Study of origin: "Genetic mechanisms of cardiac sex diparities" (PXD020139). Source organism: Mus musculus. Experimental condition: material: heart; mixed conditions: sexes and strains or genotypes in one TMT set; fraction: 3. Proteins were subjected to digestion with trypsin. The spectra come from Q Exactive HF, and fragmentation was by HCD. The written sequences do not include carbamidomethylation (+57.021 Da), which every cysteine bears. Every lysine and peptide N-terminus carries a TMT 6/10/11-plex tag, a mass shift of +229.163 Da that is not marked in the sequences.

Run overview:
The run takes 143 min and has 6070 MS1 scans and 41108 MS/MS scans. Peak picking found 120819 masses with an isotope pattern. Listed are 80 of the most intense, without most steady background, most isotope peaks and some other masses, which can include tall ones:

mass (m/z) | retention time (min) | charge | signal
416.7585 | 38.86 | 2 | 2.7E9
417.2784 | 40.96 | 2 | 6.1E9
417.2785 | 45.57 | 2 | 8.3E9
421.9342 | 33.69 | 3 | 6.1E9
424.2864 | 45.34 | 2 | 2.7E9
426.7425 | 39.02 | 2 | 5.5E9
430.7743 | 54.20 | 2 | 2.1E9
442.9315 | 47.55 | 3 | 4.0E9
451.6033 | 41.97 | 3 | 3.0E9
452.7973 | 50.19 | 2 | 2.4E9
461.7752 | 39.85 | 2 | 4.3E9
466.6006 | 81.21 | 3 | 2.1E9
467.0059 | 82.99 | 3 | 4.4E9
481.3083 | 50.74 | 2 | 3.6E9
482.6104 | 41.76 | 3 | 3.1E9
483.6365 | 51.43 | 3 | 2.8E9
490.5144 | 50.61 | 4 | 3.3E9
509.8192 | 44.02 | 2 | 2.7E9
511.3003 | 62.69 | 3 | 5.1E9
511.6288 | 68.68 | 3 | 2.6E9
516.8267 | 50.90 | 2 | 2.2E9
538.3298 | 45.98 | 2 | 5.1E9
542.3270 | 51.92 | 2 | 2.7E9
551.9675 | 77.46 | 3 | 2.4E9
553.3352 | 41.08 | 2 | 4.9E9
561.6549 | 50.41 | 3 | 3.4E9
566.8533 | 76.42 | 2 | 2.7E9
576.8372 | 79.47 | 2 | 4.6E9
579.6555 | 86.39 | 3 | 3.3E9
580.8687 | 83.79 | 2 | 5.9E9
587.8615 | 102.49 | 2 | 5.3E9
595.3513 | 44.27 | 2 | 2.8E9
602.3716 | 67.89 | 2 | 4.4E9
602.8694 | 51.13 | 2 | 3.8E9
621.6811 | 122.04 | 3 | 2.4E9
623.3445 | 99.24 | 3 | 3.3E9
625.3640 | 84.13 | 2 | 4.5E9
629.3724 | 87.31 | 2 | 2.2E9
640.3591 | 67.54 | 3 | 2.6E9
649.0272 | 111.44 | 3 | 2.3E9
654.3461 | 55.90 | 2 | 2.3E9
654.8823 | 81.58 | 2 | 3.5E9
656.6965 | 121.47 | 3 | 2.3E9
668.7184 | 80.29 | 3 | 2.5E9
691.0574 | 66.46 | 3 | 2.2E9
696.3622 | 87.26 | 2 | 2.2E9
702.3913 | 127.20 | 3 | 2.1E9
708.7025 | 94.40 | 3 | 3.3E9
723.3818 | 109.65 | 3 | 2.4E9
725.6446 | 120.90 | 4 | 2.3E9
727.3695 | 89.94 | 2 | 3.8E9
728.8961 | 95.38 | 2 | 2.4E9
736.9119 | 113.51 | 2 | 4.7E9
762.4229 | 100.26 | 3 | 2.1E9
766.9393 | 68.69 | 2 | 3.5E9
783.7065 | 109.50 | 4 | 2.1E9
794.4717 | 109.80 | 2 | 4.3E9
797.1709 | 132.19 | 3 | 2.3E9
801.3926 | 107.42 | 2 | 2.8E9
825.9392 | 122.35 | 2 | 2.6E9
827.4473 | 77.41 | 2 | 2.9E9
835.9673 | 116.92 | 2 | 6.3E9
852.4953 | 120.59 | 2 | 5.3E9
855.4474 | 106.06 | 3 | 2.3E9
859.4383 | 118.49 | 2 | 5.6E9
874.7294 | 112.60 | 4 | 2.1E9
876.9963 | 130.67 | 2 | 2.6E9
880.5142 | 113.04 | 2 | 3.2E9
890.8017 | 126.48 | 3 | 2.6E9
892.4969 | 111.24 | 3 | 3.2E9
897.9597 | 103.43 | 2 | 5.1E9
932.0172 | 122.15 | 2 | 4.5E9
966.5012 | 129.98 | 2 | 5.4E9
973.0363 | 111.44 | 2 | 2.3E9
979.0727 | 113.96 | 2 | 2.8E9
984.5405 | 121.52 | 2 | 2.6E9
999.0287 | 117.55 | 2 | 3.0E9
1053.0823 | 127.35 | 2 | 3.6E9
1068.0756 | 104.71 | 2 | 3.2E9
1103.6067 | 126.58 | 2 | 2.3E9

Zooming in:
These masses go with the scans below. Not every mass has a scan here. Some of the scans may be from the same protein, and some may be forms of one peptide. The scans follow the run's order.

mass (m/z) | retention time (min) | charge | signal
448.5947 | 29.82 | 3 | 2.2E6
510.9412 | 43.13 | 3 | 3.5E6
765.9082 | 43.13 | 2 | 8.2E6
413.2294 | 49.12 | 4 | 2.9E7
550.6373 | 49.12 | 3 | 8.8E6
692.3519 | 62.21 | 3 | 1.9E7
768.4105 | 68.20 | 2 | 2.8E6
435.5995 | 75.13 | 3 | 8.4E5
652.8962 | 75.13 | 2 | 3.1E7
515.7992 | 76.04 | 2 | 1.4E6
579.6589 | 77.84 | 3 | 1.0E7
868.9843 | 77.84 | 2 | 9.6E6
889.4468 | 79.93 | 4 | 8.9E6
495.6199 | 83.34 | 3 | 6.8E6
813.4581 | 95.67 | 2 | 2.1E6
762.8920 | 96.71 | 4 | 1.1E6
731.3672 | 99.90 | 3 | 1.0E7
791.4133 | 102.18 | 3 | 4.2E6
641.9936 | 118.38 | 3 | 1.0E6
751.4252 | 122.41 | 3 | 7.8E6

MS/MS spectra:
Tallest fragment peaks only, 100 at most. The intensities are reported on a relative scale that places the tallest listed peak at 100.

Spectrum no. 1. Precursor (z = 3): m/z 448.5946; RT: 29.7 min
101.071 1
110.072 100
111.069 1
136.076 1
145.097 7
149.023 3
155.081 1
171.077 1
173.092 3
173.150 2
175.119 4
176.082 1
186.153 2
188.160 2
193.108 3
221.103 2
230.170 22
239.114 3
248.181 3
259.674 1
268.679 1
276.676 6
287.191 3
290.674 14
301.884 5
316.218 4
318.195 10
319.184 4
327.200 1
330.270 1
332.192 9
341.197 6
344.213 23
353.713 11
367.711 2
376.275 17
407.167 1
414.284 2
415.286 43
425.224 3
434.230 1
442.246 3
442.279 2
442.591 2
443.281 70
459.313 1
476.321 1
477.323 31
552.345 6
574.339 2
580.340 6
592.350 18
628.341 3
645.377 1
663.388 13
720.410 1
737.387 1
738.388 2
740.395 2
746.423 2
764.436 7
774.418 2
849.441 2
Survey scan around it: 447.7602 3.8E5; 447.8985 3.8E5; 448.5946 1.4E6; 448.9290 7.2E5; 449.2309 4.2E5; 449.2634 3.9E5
Annotated peaks:
- y1 +K, 376.275
- y2 +T, 477.323
- y3 +D, 592.350
- y4 +A, 663.388
- y5 +T, 764.436
- b1 +G, 287.191
- b2 +G, 344.213
- b3 +V, 443.281
- b4 +H, 580.340
- b4^2+, 290.674
- b5^2+ +T, 341.197
- b7^2+ +AD, 434.230
- y2-H2O, 459.313
- y3-H2O, 574.339
- y4-H2O, 645.377
- y5-H2O, 746.423
- y6-H2O^2+, 442.246
- b6-H2O^2+, 367.711
- b7-H2O, 849.441
- b7-H2O^2+, 425.224
- a2, 316.218
- a3, 415.286
- a4, 552.345
- p-H2O^3+, 442.591
- TA-CO internal, 145.097
- TA-H2O internal, 155.081
- TA internal, 173.092
- HT-H2O internal, 221.103
- HT internal, 239.114
- imm(H), 110.072
- tag ion, 230.170
Candidate: GGVHTADTK
Estimated confidence: 99%

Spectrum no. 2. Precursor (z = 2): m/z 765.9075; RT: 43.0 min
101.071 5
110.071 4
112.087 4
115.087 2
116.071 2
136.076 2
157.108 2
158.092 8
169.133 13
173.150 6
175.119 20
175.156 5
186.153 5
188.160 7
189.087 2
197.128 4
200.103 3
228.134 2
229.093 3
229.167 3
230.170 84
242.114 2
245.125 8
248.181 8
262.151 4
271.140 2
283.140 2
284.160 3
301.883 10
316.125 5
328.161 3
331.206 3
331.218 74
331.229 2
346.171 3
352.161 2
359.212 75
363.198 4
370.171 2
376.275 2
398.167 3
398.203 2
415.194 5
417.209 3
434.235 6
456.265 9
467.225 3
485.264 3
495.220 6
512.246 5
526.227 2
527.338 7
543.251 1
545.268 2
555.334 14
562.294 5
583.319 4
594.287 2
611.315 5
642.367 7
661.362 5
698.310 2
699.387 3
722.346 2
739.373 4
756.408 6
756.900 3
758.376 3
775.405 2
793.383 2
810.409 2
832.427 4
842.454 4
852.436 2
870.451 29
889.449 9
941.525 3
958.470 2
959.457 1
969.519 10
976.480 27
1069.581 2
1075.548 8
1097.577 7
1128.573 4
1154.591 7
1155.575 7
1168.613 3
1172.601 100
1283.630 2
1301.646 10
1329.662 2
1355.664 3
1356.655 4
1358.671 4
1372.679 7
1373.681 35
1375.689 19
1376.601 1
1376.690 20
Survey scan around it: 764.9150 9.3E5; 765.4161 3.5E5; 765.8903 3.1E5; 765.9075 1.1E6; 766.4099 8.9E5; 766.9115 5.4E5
Annotated peaks:
- y1 +R, 175.119
- y2 +S, 262.151
- y3 +T, 363.198
- y4 +A, 434.235
- y5 +Q, 562.294
- y6 +V, 661.362
- y7 +N, 775.405
- y8 +G, 832.427
- y9 +G, 889.449
- y10 +S, 976.480
- y11 +V, 1075.548
- y12 +P, 1172.601
- b1 +E, 359.212
- b2 +P, 456.265
- b3 +V, 555.334
- b4 +S, 642.367
- b5 +G, 699.387
- b6 +G, 756.408
- b7 +N, 870.451
- b8 +V, 969.519
- b9 +Q, 1097.577
- b10 +A, 1168.613
- y1-H2O, 157.108
- y1-NH3, 158.092
- y2-NH3, 245.125
- y3-NH3, 346.171
- y4-NH3, 417.209
- y5-NH3, 545.268
- y7-NH3, 758.376
- y10-H2O, 958.470
- y10-NH3, 959.457
- y12-H2O, 1154.591
- y12-NH3, 1155.575
- b7-H2O, 852.436
- a1, 331.218
- a3, 527.338
- a7, 842.454
- a8, 941.525
- a9, 1069.581
- p-H2O^2+, 756.900
- PV-CO internal, 169.133
- TS internal, 189.087
- PV internal, 197.128
- QA internal, 200.103
- VQ internal, 228.134
- GGN internal, 229.093
- GNV internal, 271.140
- PVS internal, 284.160
- SGGN internal, 316.125
- GGNV internal, 328.161
- PVSGG internal, 398.203
- PVSGGN internal, 512.246
- imm(Q), 101.071
- imm(R-NH3), 112.087
- tag ion, 230.170
Candidate: EPVSGGNVQATSR
Estimated confidence: 99%

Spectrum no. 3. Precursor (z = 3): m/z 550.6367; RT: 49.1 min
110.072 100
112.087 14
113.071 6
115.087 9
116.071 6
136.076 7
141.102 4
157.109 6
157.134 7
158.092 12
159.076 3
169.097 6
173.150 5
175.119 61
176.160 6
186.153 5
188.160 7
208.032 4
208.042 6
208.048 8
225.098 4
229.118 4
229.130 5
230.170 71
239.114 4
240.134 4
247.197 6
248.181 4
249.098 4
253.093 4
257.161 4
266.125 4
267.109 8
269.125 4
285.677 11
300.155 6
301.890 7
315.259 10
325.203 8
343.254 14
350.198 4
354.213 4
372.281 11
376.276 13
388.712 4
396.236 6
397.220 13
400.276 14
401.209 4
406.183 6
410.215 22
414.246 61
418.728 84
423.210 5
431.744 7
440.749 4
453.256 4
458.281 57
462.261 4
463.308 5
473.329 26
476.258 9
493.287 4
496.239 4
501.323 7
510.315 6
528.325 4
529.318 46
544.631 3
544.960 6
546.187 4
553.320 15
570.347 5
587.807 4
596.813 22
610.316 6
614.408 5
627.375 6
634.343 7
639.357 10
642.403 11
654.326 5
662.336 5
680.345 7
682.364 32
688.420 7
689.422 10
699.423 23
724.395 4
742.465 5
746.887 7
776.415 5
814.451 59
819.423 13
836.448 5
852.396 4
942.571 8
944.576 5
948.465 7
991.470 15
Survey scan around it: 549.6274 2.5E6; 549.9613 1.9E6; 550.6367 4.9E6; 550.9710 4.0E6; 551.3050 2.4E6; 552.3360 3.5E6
Annotated peaks:
- y1 +R, 175.119
- y4 +PAA, 414.246
- y5 +R, 570.347
- y5^2+, 285.677
- y6^2+ +E, 350.198
- y7 +H, 836.448
- y7^2+, 418.728
- y11^2+, 596.813
- y12^2+ +D, 654.326
- b1 +L, 343.254
- b2 +D, 458.281
- b3 +A, 529.318
- b4 +I, 642.403
- b5 +G, 699.423
- b6 +D, 814.451
- b7^2+ +H, 476.258
- y1-H2O, 157.109
- y1-NH3, 158.092
- y2-NH3, 229.130
- y4-H2O, 396.236
- y4-NH3, 397.220
- y5-NH3, 553.320
- y6-NH3, 682.364
- y7-NH3, 819.423
- y7-NH3^2+, 410.215
- y9-NH3, 991.470
- y9-NH3^2+, 496.239
- y11-H2O^2+, 587.807
- b9-NH3^2+, 610.316
- a1, 315.259
- a3, 501.323
- a4, 614.408
- p-H2O^3+, 544.631
- p-NH3^3+, 544.960
- PA-CO internal, 141.102
- PA internal, 169.097
- DH-CO internal, 225.098
- HE-CO internal, 239.114
- PAA internal, 240.134
- HE-H2O internal, 249.098
- DH internal, 253.093
- HE internal, 267.109
- DAI internal, 300.155
- HER internal, 423.210
- imm(H), 110.072
- imm(R-NH3), 112.087
- tag ion, 230.170
Candidate: LDAIGDHERPAAR
Estimated confidence: 99%

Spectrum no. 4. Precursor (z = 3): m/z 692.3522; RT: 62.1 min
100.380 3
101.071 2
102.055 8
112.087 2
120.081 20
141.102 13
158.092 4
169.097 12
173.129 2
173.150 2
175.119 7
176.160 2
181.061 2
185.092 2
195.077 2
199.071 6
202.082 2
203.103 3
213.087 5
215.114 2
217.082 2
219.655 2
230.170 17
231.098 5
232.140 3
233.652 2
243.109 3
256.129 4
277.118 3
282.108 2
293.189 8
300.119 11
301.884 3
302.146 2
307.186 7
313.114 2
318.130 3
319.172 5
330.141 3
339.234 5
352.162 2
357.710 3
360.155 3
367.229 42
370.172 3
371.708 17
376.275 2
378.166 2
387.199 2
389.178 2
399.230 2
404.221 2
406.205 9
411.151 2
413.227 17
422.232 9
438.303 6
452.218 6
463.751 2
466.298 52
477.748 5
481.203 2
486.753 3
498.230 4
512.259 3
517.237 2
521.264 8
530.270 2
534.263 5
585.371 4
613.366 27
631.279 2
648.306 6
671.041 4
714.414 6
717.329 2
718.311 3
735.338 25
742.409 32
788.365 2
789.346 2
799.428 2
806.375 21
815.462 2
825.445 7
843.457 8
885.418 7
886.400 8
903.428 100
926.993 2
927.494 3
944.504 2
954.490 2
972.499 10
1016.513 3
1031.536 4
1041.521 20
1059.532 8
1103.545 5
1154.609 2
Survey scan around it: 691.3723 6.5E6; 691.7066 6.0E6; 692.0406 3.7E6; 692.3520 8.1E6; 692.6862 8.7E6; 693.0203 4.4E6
Annotated peaks:
- y1 +R, 175.119
- y2 +G, 232.140
- y3 +S, 319.172
- y4 +S, 406.205
- y5 +Q, 534.263
- y6 +N, 648.306
- y7 +S, 735.338
- y8 +A, 806.375
- y9 +P, 903.428
- y9^2+, 452.218
- y10 +L, 1016.513
- y11 +S, 1103.545
- b1 +H, 367.229
- b2 +V, 466.298
- b2^2+, 233.652
- b3 +F, 613.366
- b3^2+, 307.186
- b4 +E, 742.409
- b4^2+, 371.708
- b5 +T, 843.457
- b5^2+, 422.232
- b6 +E, 972.499
- b6^2+, 486.753
- b7 +S, 1059.532
- b7^2+, 530.270
- y1-NH3, 158.092
- y2-NH3, 215.114
- y3-NH3, 302.146
- y4-NH3, 389.178
- y5-NH3, 517.237
- y6-NH3, 631.279
- y7-H2O, 717.329
- y7-NH3, 718.311
- y8-H2O, 788.365
- y8-NH3, 789.346
- y9-H2O, 885.418
- y9-NH3, 886.400
- b5-H2O, 825.445
- b5-H2O^2+, 413.227
- b6-H2O, 954.490
- b6-H2O^2+, 477.748
- b7-H2O, 1041.521
- b7-H2O^2+, 521.264
- b8-H2O, 1154.609
- a1, 339.234
- a2, 438.303
- a3, 585.371
- a4, 714.414
- a5, 815.462
- a6, 944.504
- a7, 1031.536
- PA-CO internal, 141.102
- PA internal, 169.097
- ES-H2O internal, 199.071
- SN internal, 202.082
- ET-CO internal, 203.103
- ET-H2O internal, 213.087
- ES internal, 217.082
- ET internal, 231.098
- NQ internal, 243.109
- PAS internal, 256.129
- FE internal, 277.118
- TES-H2O internal, 300.119
- TES internal, 318.130
- SNQ internal, 330.141
- FET-H2O internal, 360.155
- PASN internal, 370.172
- FET internal, 378.166
- PASNQ internal, 498.230
- imm(Q), 101.071
- imm(E), 102.055
- imm(R-NH3), 112.087
- imm(F), 120.081
- tag ion, 230.170
Candidate: HVFETESLPASNQSSGR
Estimated confidence: 99%

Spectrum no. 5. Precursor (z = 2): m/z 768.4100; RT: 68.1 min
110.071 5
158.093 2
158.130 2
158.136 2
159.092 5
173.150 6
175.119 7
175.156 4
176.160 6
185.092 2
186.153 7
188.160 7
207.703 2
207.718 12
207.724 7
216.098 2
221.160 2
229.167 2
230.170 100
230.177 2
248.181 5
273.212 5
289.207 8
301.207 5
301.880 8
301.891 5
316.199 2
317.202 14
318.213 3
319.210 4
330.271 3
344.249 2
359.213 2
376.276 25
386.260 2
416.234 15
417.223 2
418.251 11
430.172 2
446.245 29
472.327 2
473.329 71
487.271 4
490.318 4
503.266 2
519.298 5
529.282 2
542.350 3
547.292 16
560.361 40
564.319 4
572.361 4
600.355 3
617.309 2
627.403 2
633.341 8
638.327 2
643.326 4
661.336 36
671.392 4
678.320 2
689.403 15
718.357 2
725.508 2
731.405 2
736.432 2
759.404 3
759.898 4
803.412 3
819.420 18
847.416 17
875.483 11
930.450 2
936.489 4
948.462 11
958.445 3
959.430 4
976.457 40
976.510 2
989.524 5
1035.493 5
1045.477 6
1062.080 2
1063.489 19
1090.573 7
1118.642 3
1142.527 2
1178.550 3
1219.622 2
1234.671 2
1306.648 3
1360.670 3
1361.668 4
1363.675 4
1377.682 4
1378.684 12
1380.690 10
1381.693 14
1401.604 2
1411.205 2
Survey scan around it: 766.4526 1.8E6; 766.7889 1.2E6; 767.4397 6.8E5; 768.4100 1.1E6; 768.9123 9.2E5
Annotated peaks:
- y1 +K, 376.276
- y2 +P, 473.329
- y3 +S, 560.361
- y4 +E, 689.403
- y5 +W, 875.483
- y6 +N, 989.524
- y7 +T, 1090.573
- y8 +E, 1219.622
- b1 +S, 317.202
- b2 +E, 446.245
- b3 +T, 547.292
- b4 +N, 661.336
- b5 +W, 847.416
- b6 +E, 976.457
- b7 +S, 1063.489
- y3-H2O, 542.350
- y4-H2O, 671.392
- b3-H2O, 529.282
- b4-H2O, 643.326
- b6-H2O, 958.445
- b6-NH3, 959.430
- b7-H2O, 1045.477
- b8-H2O, 1142.527
- a1, 289.207
- a2, 418.251
- a3, 519.298
- a4, 633.341
- a5, 819.420
- a6, 948.462
- a7, 1035.493
- p-H2O^2+, 759.404
- p-NH3^2+, 759.898
- SP internal, 185.092
- TN internal, 216.098
- NWE internal, 430.172
- imm(W), 159.092
- tag ion, 230.170
Candidate: SETNWESPK
Estimated confidence: 99%

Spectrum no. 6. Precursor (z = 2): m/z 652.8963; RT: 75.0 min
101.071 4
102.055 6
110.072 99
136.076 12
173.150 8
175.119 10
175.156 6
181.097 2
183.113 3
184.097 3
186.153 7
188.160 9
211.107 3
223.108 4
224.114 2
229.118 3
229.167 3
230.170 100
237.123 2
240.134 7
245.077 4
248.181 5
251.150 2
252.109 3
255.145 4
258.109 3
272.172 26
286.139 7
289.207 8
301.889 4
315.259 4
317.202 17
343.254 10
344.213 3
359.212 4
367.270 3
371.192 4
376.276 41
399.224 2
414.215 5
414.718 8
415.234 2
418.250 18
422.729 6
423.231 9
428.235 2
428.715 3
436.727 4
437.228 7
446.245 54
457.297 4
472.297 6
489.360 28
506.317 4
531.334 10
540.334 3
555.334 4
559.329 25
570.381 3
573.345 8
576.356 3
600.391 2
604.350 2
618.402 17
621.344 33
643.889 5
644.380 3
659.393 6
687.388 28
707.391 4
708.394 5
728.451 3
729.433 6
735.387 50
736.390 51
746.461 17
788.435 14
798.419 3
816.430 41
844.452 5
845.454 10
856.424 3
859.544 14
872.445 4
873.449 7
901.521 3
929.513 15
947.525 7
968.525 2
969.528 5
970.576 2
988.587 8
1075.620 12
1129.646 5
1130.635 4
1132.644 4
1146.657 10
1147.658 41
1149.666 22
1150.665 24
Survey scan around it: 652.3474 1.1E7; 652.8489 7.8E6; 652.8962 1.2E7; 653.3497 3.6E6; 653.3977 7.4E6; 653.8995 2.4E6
Annotated peaks:
- y1 +K, 376.276
- y2 +L, 489.360
- y3 +E, 618.402
- y4 +Q, 746.461
- y5 +I, 859.544
- y6 +E, 988.587
- b1 +S, 317.202
- b2 +E, 446.245
- b3 +I, 559.329
- b4 +Q, 687.388
- b5 +E, 816.430
- b6 +L, 929.513
- y3-H2O, 600.391
- y4-H2O, 728.451
- y4-NH3, 729.433
- y6-H2O, 970.576
- b2-H2O, 428.235
- b5-H2O, 798.419
- a1, 289.207
- a2, 418.250
- a3, 531.334
- a4, 659.393
- a5, 788.435
- a6, 901.521
- p-H2O^2+, 643.889
- p-NH3^2+, 644.380
- EIQ internal, 371.192
- imm(Q), 101.071
- imm(E), 102.055
- tag ion, 230.170
Candidate: SEIQELK
Estimated confidence: 99%

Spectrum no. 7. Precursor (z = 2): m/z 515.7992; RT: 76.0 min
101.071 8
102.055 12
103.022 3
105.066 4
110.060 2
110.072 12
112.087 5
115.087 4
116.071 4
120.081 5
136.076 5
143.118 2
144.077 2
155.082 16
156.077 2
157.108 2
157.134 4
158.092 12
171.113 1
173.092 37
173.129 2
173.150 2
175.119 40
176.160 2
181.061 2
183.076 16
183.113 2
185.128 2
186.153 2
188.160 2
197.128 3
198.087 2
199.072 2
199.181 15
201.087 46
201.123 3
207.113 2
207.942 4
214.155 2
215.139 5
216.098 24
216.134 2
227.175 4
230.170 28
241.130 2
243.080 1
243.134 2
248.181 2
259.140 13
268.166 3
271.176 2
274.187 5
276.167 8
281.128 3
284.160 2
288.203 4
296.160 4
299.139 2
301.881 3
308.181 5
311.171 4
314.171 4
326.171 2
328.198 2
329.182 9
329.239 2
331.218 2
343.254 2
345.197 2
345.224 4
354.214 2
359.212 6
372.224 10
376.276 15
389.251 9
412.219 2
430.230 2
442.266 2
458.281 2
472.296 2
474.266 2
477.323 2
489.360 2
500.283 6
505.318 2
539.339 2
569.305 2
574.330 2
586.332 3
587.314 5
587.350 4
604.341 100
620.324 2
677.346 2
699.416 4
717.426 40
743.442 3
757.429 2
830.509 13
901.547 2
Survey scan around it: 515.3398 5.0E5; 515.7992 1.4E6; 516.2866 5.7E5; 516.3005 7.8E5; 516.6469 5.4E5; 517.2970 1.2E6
Annotated peaks: none made
Candidate: unidentified

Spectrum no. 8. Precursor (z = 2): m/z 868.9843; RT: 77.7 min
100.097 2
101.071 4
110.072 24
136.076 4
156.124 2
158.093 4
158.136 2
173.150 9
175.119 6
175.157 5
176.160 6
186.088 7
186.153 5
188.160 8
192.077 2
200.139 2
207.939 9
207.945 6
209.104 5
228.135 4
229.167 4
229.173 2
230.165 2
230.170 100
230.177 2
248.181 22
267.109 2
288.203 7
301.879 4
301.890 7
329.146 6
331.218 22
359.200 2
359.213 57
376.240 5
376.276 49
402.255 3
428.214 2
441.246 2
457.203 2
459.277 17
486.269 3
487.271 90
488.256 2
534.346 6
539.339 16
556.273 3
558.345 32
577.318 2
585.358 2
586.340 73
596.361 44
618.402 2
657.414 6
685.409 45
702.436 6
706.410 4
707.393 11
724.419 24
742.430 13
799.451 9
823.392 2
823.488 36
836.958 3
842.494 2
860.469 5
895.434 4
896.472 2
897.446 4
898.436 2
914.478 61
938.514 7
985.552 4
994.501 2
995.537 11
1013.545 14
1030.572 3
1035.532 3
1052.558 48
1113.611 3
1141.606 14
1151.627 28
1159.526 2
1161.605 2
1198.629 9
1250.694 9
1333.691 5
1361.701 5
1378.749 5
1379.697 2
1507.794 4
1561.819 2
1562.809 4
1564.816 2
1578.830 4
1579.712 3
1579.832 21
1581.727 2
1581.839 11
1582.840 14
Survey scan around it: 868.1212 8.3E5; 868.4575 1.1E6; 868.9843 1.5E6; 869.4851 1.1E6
Annotated peaks:
- y1 +K, 376.276
- y2 +Y, 539.339
- y3 +G, 596.361
- y4 +Q, 724.419
- y5 +V, 823.488
- y6 +D, 938.514
- y7 +G, 995.537
- y8 +G, 1052.558
- y9 +V, 1151.627
- y10 +V, 1250.694
- y11 +Q, 1378.749
- b1 +E, 359.213
- b2 +Q, 487.271
- b3 +V, 586.340
- b4 +V, 685.409
- b5 +G, 742.430
- b6 +G, 799.451
- b7 +D, 914.478
- b8 +V, 1013.545
- b9 +Q, 1141.606
- b10 +G, 1198.629
- b11 +Y, 1361.701
- y4-H2O, 706.410
- y4-NH3, 707.393
- y8-NH3, 1035.532
- b7-H2O, 896.472
- b7-NH3, 897.446
- a1, 331.218
- a2, 459.277
- a3, 558.345
- a4, 657.414
- a8, 985.552
- a9, 1113.611
- a11, 1333.691
- p-NH3^2+, 860.469
- QG-CO internal, 158.093
- QG internal, 186.088
- QV-CO internal, 200.139
- QV internal, 228.135
- VGGD internal, 329.146
- imm(Q), 101.071
- imm(Y), 136.076
- tag ion, 230.170
Candidate: EQVVGGDVQGYK
Estimated confidence: 99%

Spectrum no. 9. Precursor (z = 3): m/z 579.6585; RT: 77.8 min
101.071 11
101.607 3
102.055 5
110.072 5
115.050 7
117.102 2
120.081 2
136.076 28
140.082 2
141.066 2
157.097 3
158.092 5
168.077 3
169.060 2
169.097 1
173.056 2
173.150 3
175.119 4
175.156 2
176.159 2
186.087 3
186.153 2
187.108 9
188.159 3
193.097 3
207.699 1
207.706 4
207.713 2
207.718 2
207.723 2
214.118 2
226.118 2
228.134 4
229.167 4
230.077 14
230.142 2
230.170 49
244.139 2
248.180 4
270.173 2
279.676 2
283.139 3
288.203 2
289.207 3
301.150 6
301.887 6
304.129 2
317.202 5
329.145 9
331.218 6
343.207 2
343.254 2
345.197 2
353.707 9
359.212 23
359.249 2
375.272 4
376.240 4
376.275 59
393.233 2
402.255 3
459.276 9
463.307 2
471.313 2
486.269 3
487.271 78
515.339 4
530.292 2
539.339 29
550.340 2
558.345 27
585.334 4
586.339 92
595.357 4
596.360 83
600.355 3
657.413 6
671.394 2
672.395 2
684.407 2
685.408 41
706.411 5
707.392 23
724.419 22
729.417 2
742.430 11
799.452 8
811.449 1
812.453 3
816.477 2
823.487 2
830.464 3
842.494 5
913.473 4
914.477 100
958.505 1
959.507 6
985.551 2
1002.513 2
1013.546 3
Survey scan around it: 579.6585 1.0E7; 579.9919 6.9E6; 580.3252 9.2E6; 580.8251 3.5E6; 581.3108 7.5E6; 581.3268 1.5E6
The same neutral mass as scan 8, at another charge and at about the same time. Recurring here: that scan's b6, b7, b8, y1, y2, y3, y4 and y5.
Annotated peaks:
- y1 +K, 376.275
- y2 +Y, 539.339
- y2^2+, 270.173
- y3 +G, 596.360
- y4 +Q, 724.419
- y5 +V, 823.487
- b1 +E, 359.212
- b2 +Q, 487.271
- b3 +V, 586.339
- b4 +V, 685.408
- b5 +G, 742.430
- b6 +G, 799.452
- b7 +D, 914.477
- b8 +V, 1013.546
- y1-NH3, 359.249
- y4-H2O, 706.411
- y4-NH3, 707.392
- a1, 331.218
- a2, 459.276
- a3, 558.345
- a4, 657.413
- a8, 985.551
- GG internal, 115.050
- VG internal, 157.097
- QG-CO internal, 158.092
- GD internal, 173.056
- QG internal, 186.087
- VGG internal, 214.118
- QV internal, 228.134
- GGD internal, 230.077
- VGGD internal, 329.145
- imm(Q), 101.071
- imm(E), 102.055
- imm(Y), 136.076
- tag ion, 230.170
Candidate: EQVVGGDVQGYK
Estimated confidence: 99%

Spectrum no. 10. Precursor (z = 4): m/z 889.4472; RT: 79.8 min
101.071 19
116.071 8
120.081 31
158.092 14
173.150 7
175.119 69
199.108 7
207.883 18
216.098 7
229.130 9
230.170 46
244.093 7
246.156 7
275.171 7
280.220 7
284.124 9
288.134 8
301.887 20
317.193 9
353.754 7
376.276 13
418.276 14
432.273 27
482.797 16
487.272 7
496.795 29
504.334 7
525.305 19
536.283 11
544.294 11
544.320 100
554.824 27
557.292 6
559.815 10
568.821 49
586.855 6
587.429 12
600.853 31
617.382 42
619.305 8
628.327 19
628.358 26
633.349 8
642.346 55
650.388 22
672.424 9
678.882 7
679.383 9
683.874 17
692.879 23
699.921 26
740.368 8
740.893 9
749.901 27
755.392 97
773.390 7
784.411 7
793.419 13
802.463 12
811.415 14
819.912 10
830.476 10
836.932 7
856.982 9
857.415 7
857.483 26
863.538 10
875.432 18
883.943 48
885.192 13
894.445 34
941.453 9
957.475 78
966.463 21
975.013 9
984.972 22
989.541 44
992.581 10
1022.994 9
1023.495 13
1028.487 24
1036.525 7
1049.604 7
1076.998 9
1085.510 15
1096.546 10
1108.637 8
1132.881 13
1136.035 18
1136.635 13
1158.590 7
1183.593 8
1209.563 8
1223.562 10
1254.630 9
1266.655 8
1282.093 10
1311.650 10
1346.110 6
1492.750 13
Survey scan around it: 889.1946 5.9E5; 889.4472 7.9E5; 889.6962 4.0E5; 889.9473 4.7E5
Annotated peaks:
- y1 +R, 175.119
- y2 +A, 246.156
- y3 +A, 317.193
- y5 +VQ, 544.320
- y8 +GGD, 773.390
- y10 +PS, 957.475
- y11^2+ +R, 557.292
- y15^2+, 755.392
- y16^2+ +E, 819.912
- y17^2+ +Q, 883.943
- y18^2+ +D, 941.453
- y19^2+ +S, 984.972
- y20^2+ +S, 1028.487
- y21^2+ +N, 1085.510
- y23^2+ +FT, 1209.563
- y26^2+ +EGS, 1346.110
- b1 +K, 587.429
- b3 +FE, 863.538
- b3^2+, 432.273
- b4 +E, 992.581
- b4^2+, 496.795
- b5 +G, 1049.604
- b5^2+, 525.305
- b6 +S, 1136.635
- b6^2+, 568.821
- b8^2+ +FT, 692.879
- b9^2+ +N, 749.901
- b10^2+ +S, 793.419
- b11^2+ +S, 836.932
- b12^2+ +D, 894.445
- b14^2+ +QE, 1022.994
- b16^2+ +PE, 1136.035
- y1-NH3, 158.092
- y2-NH3, 229.130
- y11-NH3, 1096.546
- y15-NH3, 1492.750
- y17-NH3^2+, 875.432
- y21-NH3^2+, 1076.998
- b6-H2O^2+, 559.815
- b7-H2O^2+, 633.349
- b8-H2O^2+, 683.874
- b9-H2O^2+, 740.893
- b10-H2O^2+, 784.411
- a6, 1108.637
- TN internal, 216.098
- DQ internal, 244.093
- PEG internal, 284.124
- imm(Q), 101.071
- imm(F), 120.081
- tag ion, 230.170
- b14^2+ M+1, 1023.495
Candidate: KFEEGSFTNSSDQEPEGLRPSGGDVQAAR isolated at M+1
Estimated confidence: 99%

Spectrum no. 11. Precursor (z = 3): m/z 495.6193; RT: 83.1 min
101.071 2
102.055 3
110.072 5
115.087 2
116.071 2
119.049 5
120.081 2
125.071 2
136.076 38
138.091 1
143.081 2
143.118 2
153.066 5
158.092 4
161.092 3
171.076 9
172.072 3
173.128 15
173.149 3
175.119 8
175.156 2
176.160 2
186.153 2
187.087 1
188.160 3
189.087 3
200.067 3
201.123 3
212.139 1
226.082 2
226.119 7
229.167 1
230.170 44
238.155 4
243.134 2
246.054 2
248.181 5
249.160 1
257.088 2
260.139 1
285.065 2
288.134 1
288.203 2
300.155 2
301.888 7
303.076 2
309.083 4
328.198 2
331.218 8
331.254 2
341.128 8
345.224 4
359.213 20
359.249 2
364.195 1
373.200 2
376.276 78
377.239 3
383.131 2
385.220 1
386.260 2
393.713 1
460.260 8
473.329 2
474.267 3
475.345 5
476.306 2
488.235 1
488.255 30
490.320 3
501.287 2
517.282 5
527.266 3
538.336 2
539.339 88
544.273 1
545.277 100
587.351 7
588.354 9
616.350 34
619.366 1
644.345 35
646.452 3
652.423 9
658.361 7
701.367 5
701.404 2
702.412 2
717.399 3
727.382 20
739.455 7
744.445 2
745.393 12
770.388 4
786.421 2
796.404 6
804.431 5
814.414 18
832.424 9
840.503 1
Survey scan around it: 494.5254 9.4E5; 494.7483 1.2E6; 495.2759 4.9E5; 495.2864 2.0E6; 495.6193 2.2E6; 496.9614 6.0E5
Annotated peaks:
- y1 +K, 376.276
- y2 +Y, 539.339
- y3 +L, 652.423
- y4 +S, 739.455
- y5 +T, 840.503
- b1 +E, 359.213
- b2 +E, 488.255
- b3 +G, 545.277
- b4 +V, 644.345
- b5 +T, 745.393
- b6 +S, 832.424
- y1-NH3, 359.249
- b3-H2O, 527.266
- b5-H2O, 727.382
- b6-H2O, 814.414
- a1, 331.218
- a2, 460.260
- a3, 517.282
- a4, 616.350
- a5, 717.399
- a6, 804.431
- TS-CO internal, 161.092
- TS-H2O internal, 171.076
- VT-CO internal, 173.128
- TS internal, 189.087
- VT internal, 201.123
- imm(E), 102.055
- imm(Y), 136.076
- tag ion, 230.170
Candidate: EEGVTSLYK isolated at M+1
Estimated confidence: 99%

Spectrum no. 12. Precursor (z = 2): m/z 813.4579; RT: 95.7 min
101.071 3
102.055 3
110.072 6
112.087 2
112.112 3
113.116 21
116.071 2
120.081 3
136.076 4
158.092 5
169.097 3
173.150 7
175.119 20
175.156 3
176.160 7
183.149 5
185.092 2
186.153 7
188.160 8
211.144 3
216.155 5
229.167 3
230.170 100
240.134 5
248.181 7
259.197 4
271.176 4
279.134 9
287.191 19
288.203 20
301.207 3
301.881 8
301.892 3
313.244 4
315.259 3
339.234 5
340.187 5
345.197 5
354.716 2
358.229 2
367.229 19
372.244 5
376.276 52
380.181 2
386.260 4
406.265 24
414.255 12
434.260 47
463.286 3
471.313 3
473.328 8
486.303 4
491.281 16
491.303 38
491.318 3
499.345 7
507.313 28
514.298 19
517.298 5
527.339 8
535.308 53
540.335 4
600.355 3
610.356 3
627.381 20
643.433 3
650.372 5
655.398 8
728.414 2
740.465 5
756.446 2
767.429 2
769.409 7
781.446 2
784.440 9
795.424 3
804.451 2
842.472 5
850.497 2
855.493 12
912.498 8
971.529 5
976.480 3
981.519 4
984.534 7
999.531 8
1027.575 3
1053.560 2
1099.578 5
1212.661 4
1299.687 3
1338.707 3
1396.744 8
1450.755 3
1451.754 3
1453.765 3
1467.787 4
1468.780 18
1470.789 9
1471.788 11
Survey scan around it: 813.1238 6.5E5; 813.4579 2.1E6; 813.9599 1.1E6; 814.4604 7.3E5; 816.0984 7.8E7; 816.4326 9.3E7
Annotated peaks:
- y1 +R, 175.119
- y2 +L, 288.203
- y5 +PLE, 627.381
- y7 +QS, 842.472
- y9 +QE, 1099.578
- y10 +I, 1212.661
- y11 +S, 1299.687
- b2 +PS, 414.255
- b3 +I, 527.339
- b4 +Q, 655.398
- b5 +E, 784.440
- b6 +Q, 912.498
- b7 +S, 999.531
- b10 +PLE, 1338.707
- y1-NH3, 158.092
- y2-NH3, 271.176
- y5-NH3, 610.356
- b7-H2O, 981.519
- a2, 386.260
- a3, 499.345
- a5, 756.446
- a7, 971.529
- p-H2O^2+, 804.451
- imm(Q), 101.071
- imm(E), 102.055
- imm(R-NH3), 112.087
- tag ion, 230.170
Candidate: PSIQEQSPLELR
Estimated confidence: 99%

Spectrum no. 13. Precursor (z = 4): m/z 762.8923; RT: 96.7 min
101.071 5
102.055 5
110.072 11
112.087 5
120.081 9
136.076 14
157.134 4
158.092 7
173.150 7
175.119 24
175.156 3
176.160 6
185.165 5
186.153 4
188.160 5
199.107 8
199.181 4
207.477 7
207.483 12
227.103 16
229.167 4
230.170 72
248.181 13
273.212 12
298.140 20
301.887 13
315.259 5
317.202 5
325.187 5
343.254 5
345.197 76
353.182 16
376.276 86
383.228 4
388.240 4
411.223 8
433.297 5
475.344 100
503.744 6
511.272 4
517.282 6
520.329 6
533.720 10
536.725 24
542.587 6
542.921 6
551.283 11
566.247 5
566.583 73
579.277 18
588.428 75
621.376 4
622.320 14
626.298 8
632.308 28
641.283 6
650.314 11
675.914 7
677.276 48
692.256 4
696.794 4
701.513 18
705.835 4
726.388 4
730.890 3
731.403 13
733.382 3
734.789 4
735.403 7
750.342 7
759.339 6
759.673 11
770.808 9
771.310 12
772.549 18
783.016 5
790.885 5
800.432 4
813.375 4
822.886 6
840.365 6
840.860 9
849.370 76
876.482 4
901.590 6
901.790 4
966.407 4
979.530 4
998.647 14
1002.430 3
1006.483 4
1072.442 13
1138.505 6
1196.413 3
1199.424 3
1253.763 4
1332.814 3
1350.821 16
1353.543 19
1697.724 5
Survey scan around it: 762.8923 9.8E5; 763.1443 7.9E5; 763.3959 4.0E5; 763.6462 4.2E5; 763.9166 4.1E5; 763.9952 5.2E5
Annotated peaks: none made
Candidate: none found

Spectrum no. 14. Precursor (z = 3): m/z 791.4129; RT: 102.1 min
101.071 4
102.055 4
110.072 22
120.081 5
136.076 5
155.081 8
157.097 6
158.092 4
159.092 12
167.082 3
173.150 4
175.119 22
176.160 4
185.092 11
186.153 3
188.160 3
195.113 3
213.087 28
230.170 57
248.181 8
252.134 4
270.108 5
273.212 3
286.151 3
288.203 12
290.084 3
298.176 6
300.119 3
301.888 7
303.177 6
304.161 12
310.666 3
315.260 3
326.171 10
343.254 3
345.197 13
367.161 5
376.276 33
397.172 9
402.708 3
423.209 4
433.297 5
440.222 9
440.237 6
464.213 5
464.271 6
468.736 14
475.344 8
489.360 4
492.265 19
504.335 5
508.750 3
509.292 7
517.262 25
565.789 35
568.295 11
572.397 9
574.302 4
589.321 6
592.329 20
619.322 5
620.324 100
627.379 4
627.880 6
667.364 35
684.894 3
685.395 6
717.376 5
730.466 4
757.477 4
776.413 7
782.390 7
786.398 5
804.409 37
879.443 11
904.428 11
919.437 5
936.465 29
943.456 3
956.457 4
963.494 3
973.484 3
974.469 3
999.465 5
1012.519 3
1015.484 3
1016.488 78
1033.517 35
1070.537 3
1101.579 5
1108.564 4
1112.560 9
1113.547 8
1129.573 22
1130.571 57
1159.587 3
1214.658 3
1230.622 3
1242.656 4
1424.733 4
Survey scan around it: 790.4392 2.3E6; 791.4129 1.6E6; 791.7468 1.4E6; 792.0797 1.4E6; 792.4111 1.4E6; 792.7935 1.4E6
Annotated peaks:
- y1 +R, 175.119
- y2 +Q, 303.177
- y3 +H, 440.237
- y4 +Q, 568.295
- y5 +V, 667.364
- y6 +D, 782.390
- y7 +P, 879.443
- y7^2+, 440.222
- y8 +G, 936.465
- y8^2+, 468.736
- y9 +P, 1033.517
- y9^2+, 517.262
- y10 +P, 1130.571
- y10^2+, 565.789
- b1 +D, 345.197
- b2 +F, 492.265
- b3 +Q, 620.324
- b4 +P, 717.376
- b5 +S, 804.409
- b7 +PD, 1016.488
- b8 +L, 1129.573
- b9 +I, 1242.656
- y1-NH3, 158.092
- y2-NH3, 286.151
- y3-NH3, 423.209
- y8-NH3, 919.437
- y9-NH3^2+, 508.750
- y10-NH3, 1113.547
- b5-H2O, 786.398
- b7-NH3, 999.465
- a2, 464.271
- a3, 592.329
- a5, 776.413
- a8, 1101.579
- a9, 1214.658
- PG internal, 155.081
- PS-CO internal, 157.097
- PS-H2O internal, 167.082
- PS internal, 185.092
- PP internal, 195.113
- PD internal, 213.087
- PPG internal, 252.134
- GPD internal, 270.108
- SPD internal, 300.119
- PDL internal, 326.171
- PGPD internal, 367.161
- PSPD internal, 397.172
- PPGPD internal, 464.213
- imm(Q), 101.071
- imm(H), 110.072
- imm(F), 120.081
- tag ion, 230.170
Candidate: DFQPSPDLIPPGPDVQHQR
Estimated confidence: 99%

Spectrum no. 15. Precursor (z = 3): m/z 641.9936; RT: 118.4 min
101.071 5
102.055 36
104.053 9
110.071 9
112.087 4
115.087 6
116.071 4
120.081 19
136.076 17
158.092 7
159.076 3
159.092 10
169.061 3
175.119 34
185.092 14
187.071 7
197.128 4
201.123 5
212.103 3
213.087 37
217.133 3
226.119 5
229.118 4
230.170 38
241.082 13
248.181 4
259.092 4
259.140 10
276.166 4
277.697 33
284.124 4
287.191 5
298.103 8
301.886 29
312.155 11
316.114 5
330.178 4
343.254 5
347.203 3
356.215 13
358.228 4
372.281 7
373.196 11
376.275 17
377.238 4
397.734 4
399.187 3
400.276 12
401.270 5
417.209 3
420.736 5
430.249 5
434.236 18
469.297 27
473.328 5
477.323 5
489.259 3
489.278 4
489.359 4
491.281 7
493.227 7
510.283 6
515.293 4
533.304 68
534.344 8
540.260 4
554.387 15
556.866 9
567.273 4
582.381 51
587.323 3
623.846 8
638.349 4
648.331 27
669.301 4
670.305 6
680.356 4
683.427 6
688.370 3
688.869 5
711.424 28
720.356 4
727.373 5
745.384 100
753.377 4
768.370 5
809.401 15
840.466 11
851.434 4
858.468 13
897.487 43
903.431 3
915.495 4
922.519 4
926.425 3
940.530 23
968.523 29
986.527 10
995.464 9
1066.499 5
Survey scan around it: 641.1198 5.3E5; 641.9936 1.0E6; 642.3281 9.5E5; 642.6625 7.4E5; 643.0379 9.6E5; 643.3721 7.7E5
Annotated peaks:
- y1 +R, 175.119
- y2 +T, 276.166
- y3 +A, 347.203
- y4 +S, 434.236
- y5 +V, 533.304
- y6 +D, 648.331
- y7 +P, 745.384
- y7^2+, 373.196
- y8 +L, 858.468
- y10 +GA, 986.527
- b1 +G, 287.191
- b2 +I, 400.276
- b3 +S(ph), 567.273
- b4 +L, 680.356
- b5 +E, 809.401
- b7 +EG, 995.464
- b8 +A, 1066.499
- y1-NH3, 158.092
- y2-NH3, 259.140
- y3-NH3, 330.178
- y4-NH3, 417.209
- y5-H2O, 515.293
- y7-H2O, 727.373
- y8-H2O^2+, 420.736
- b3-H3PO4, 469.297
- b4-H3PO4, 582.381
- b5-H3PO4, 711.424
- b6-H3PO4, 840.466
- b7-H3PO4, 897.487
- b8-H3PO4, 968.523
- a2, 372.281
- SA internal, 159.076
- EG-H2O internal, 169.061
- PD-CO internal, 185.092
- EG internal, 187.071
- PD internal, 213.087
- EE-H2O internal, 241.082
- EE internal, 259.092
- EEG-H2O internal, 298.103
- PDV internal, 312.155
- EEG internal, 316.114
- PDVS internal, 399.187
- imm(E), 102.055
- imm(R-NH3), 112.087
- tag ion, 230.170
Candidate: GIS(ph)LEEGALPDVSATR
Estimated confidence: 99%

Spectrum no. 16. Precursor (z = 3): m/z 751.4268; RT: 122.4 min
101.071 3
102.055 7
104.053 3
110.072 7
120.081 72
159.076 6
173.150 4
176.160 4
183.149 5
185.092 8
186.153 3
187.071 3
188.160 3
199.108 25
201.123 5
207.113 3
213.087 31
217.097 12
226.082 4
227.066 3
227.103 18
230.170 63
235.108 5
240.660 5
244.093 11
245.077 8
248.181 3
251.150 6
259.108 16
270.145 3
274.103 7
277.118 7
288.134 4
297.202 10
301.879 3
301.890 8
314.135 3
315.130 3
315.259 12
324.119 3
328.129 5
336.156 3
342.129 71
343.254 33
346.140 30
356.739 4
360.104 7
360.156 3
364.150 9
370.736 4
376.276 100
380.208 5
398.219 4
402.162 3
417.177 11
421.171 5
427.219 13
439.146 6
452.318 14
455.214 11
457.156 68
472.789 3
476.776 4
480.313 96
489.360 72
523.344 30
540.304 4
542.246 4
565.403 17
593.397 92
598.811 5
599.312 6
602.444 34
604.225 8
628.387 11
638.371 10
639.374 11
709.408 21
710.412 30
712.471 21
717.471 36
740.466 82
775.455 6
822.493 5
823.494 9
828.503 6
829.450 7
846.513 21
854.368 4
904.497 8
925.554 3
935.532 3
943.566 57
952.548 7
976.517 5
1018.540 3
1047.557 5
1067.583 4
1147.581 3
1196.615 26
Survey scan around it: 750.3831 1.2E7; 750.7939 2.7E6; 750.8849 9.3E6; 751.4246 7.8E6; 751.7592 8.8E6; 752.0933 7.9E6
Annotated peaks:
- y1 +K, 376.276
- y2 +L, 489.360
- y3 +I, 602.444
- y4 +D, 717.471
- y5 +E, 846.513
- y6 +P, 943.566
- b1 +L, 343.254
- b2 +H, 480.313
- b2^2+, 240.660
- b3 +L, 593.397
- b3^2+, 297.202
- b4 +F, 740.466
- b4^2+, 370.736
- b6 +PD, 952.548
- b6^2+, 476.776
- b8 +ED, 1196.615
- b8^2+, 598.811
- y5-H2O, 828.503
- y6-H2O, 925.554
- a1, 315.259
- a2, 452.318
- a3, 565.403
- a4, 712.471
- PD-CO internal, 185.092
- PE-CO internal, 199.108
- PD internal, 213.087
- DE-H2O internal, 227.066
- PE internal, 227.103
- DE internal, 245.077
- HL internal, 251.150
- PDE-H2O internal, 324.119
- PDE internal, 342.129
- DED internal, 360.104
- FPD internal, 360.156
- HLF internal, 398.219
- EDIP internal, 455.214
- PDED internal, 457.156
- imm(E), 102.055
- imm(H), 110.072
- imm(F), 120.081
- tag ion, 230.170
- b8^2+ M+1, 599.312
Candidate: LHLFPDEDIPEDILK
Estimated confidence: 99%

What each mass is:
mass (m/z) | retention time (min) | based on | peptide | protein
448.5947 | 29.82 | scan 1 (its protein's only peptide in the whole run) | GGVHTADTK | RtcA (rests on one peptide)
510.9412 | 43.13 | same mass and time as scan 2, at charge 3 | EPVSGGNVQATSR | Xirp1
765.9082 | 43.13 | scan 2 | EPVSGGNVQATSR | Xirp1
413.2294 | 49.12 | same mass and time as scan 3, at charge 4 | LDAIGDHERPAAR | Xirp1
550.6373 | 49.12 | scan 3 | LDAIGDHERPAAR | Xirp1
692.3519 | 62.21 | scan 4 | HVFETESLPASNQSSGR | Xirp1
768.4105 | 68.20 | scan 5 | SETNWESPK | Mtdh
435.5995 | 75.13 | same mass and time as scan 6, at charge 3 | SEIQELK | Xirp1
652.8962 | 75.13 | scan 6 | SEIQELK | Xirp1
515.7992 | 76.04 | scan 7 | no label | -
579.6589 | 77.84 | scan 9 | EQVVGGDVQGYK | Xirp1
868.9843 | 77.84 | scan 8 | EQVVGGDVQGYK | Xirp1
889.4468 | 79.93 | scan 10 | KFEEGSFTNSSDQEPEGLRPSGGDVQAAR isolated at M+1 | Xirp1
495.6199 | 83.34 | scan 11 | EEGVTSLYK isolated at M+1 | Slc25a20
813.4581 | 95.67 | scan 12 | PSIQEQSPLELR | Xirp1
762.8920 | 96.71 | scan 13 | no label | -
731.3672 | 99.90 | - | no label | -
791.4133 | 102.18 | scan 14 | DFQPSPDLIPPGPDVQHQR | Xirp1
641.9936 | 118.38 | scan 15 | GIS(ph)LEEGALPDVSATR | Xirp1
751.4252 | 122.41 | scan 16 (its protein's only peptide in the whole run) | LHLFPDEDIPEDILK | Mrpl13 (rests on one peptide)

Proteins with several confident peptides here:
- Scans 2, 3, 4, 6, 8, 9, 10, 12, 14 and 15: 9 peptides of Xin actin-binding repeat-containing protein 1 (Xirp1, O70373). These scans cover residues 103-157, 207-225, 293-308, 328-346, 506-517 and 665-681 of its 1129 residues.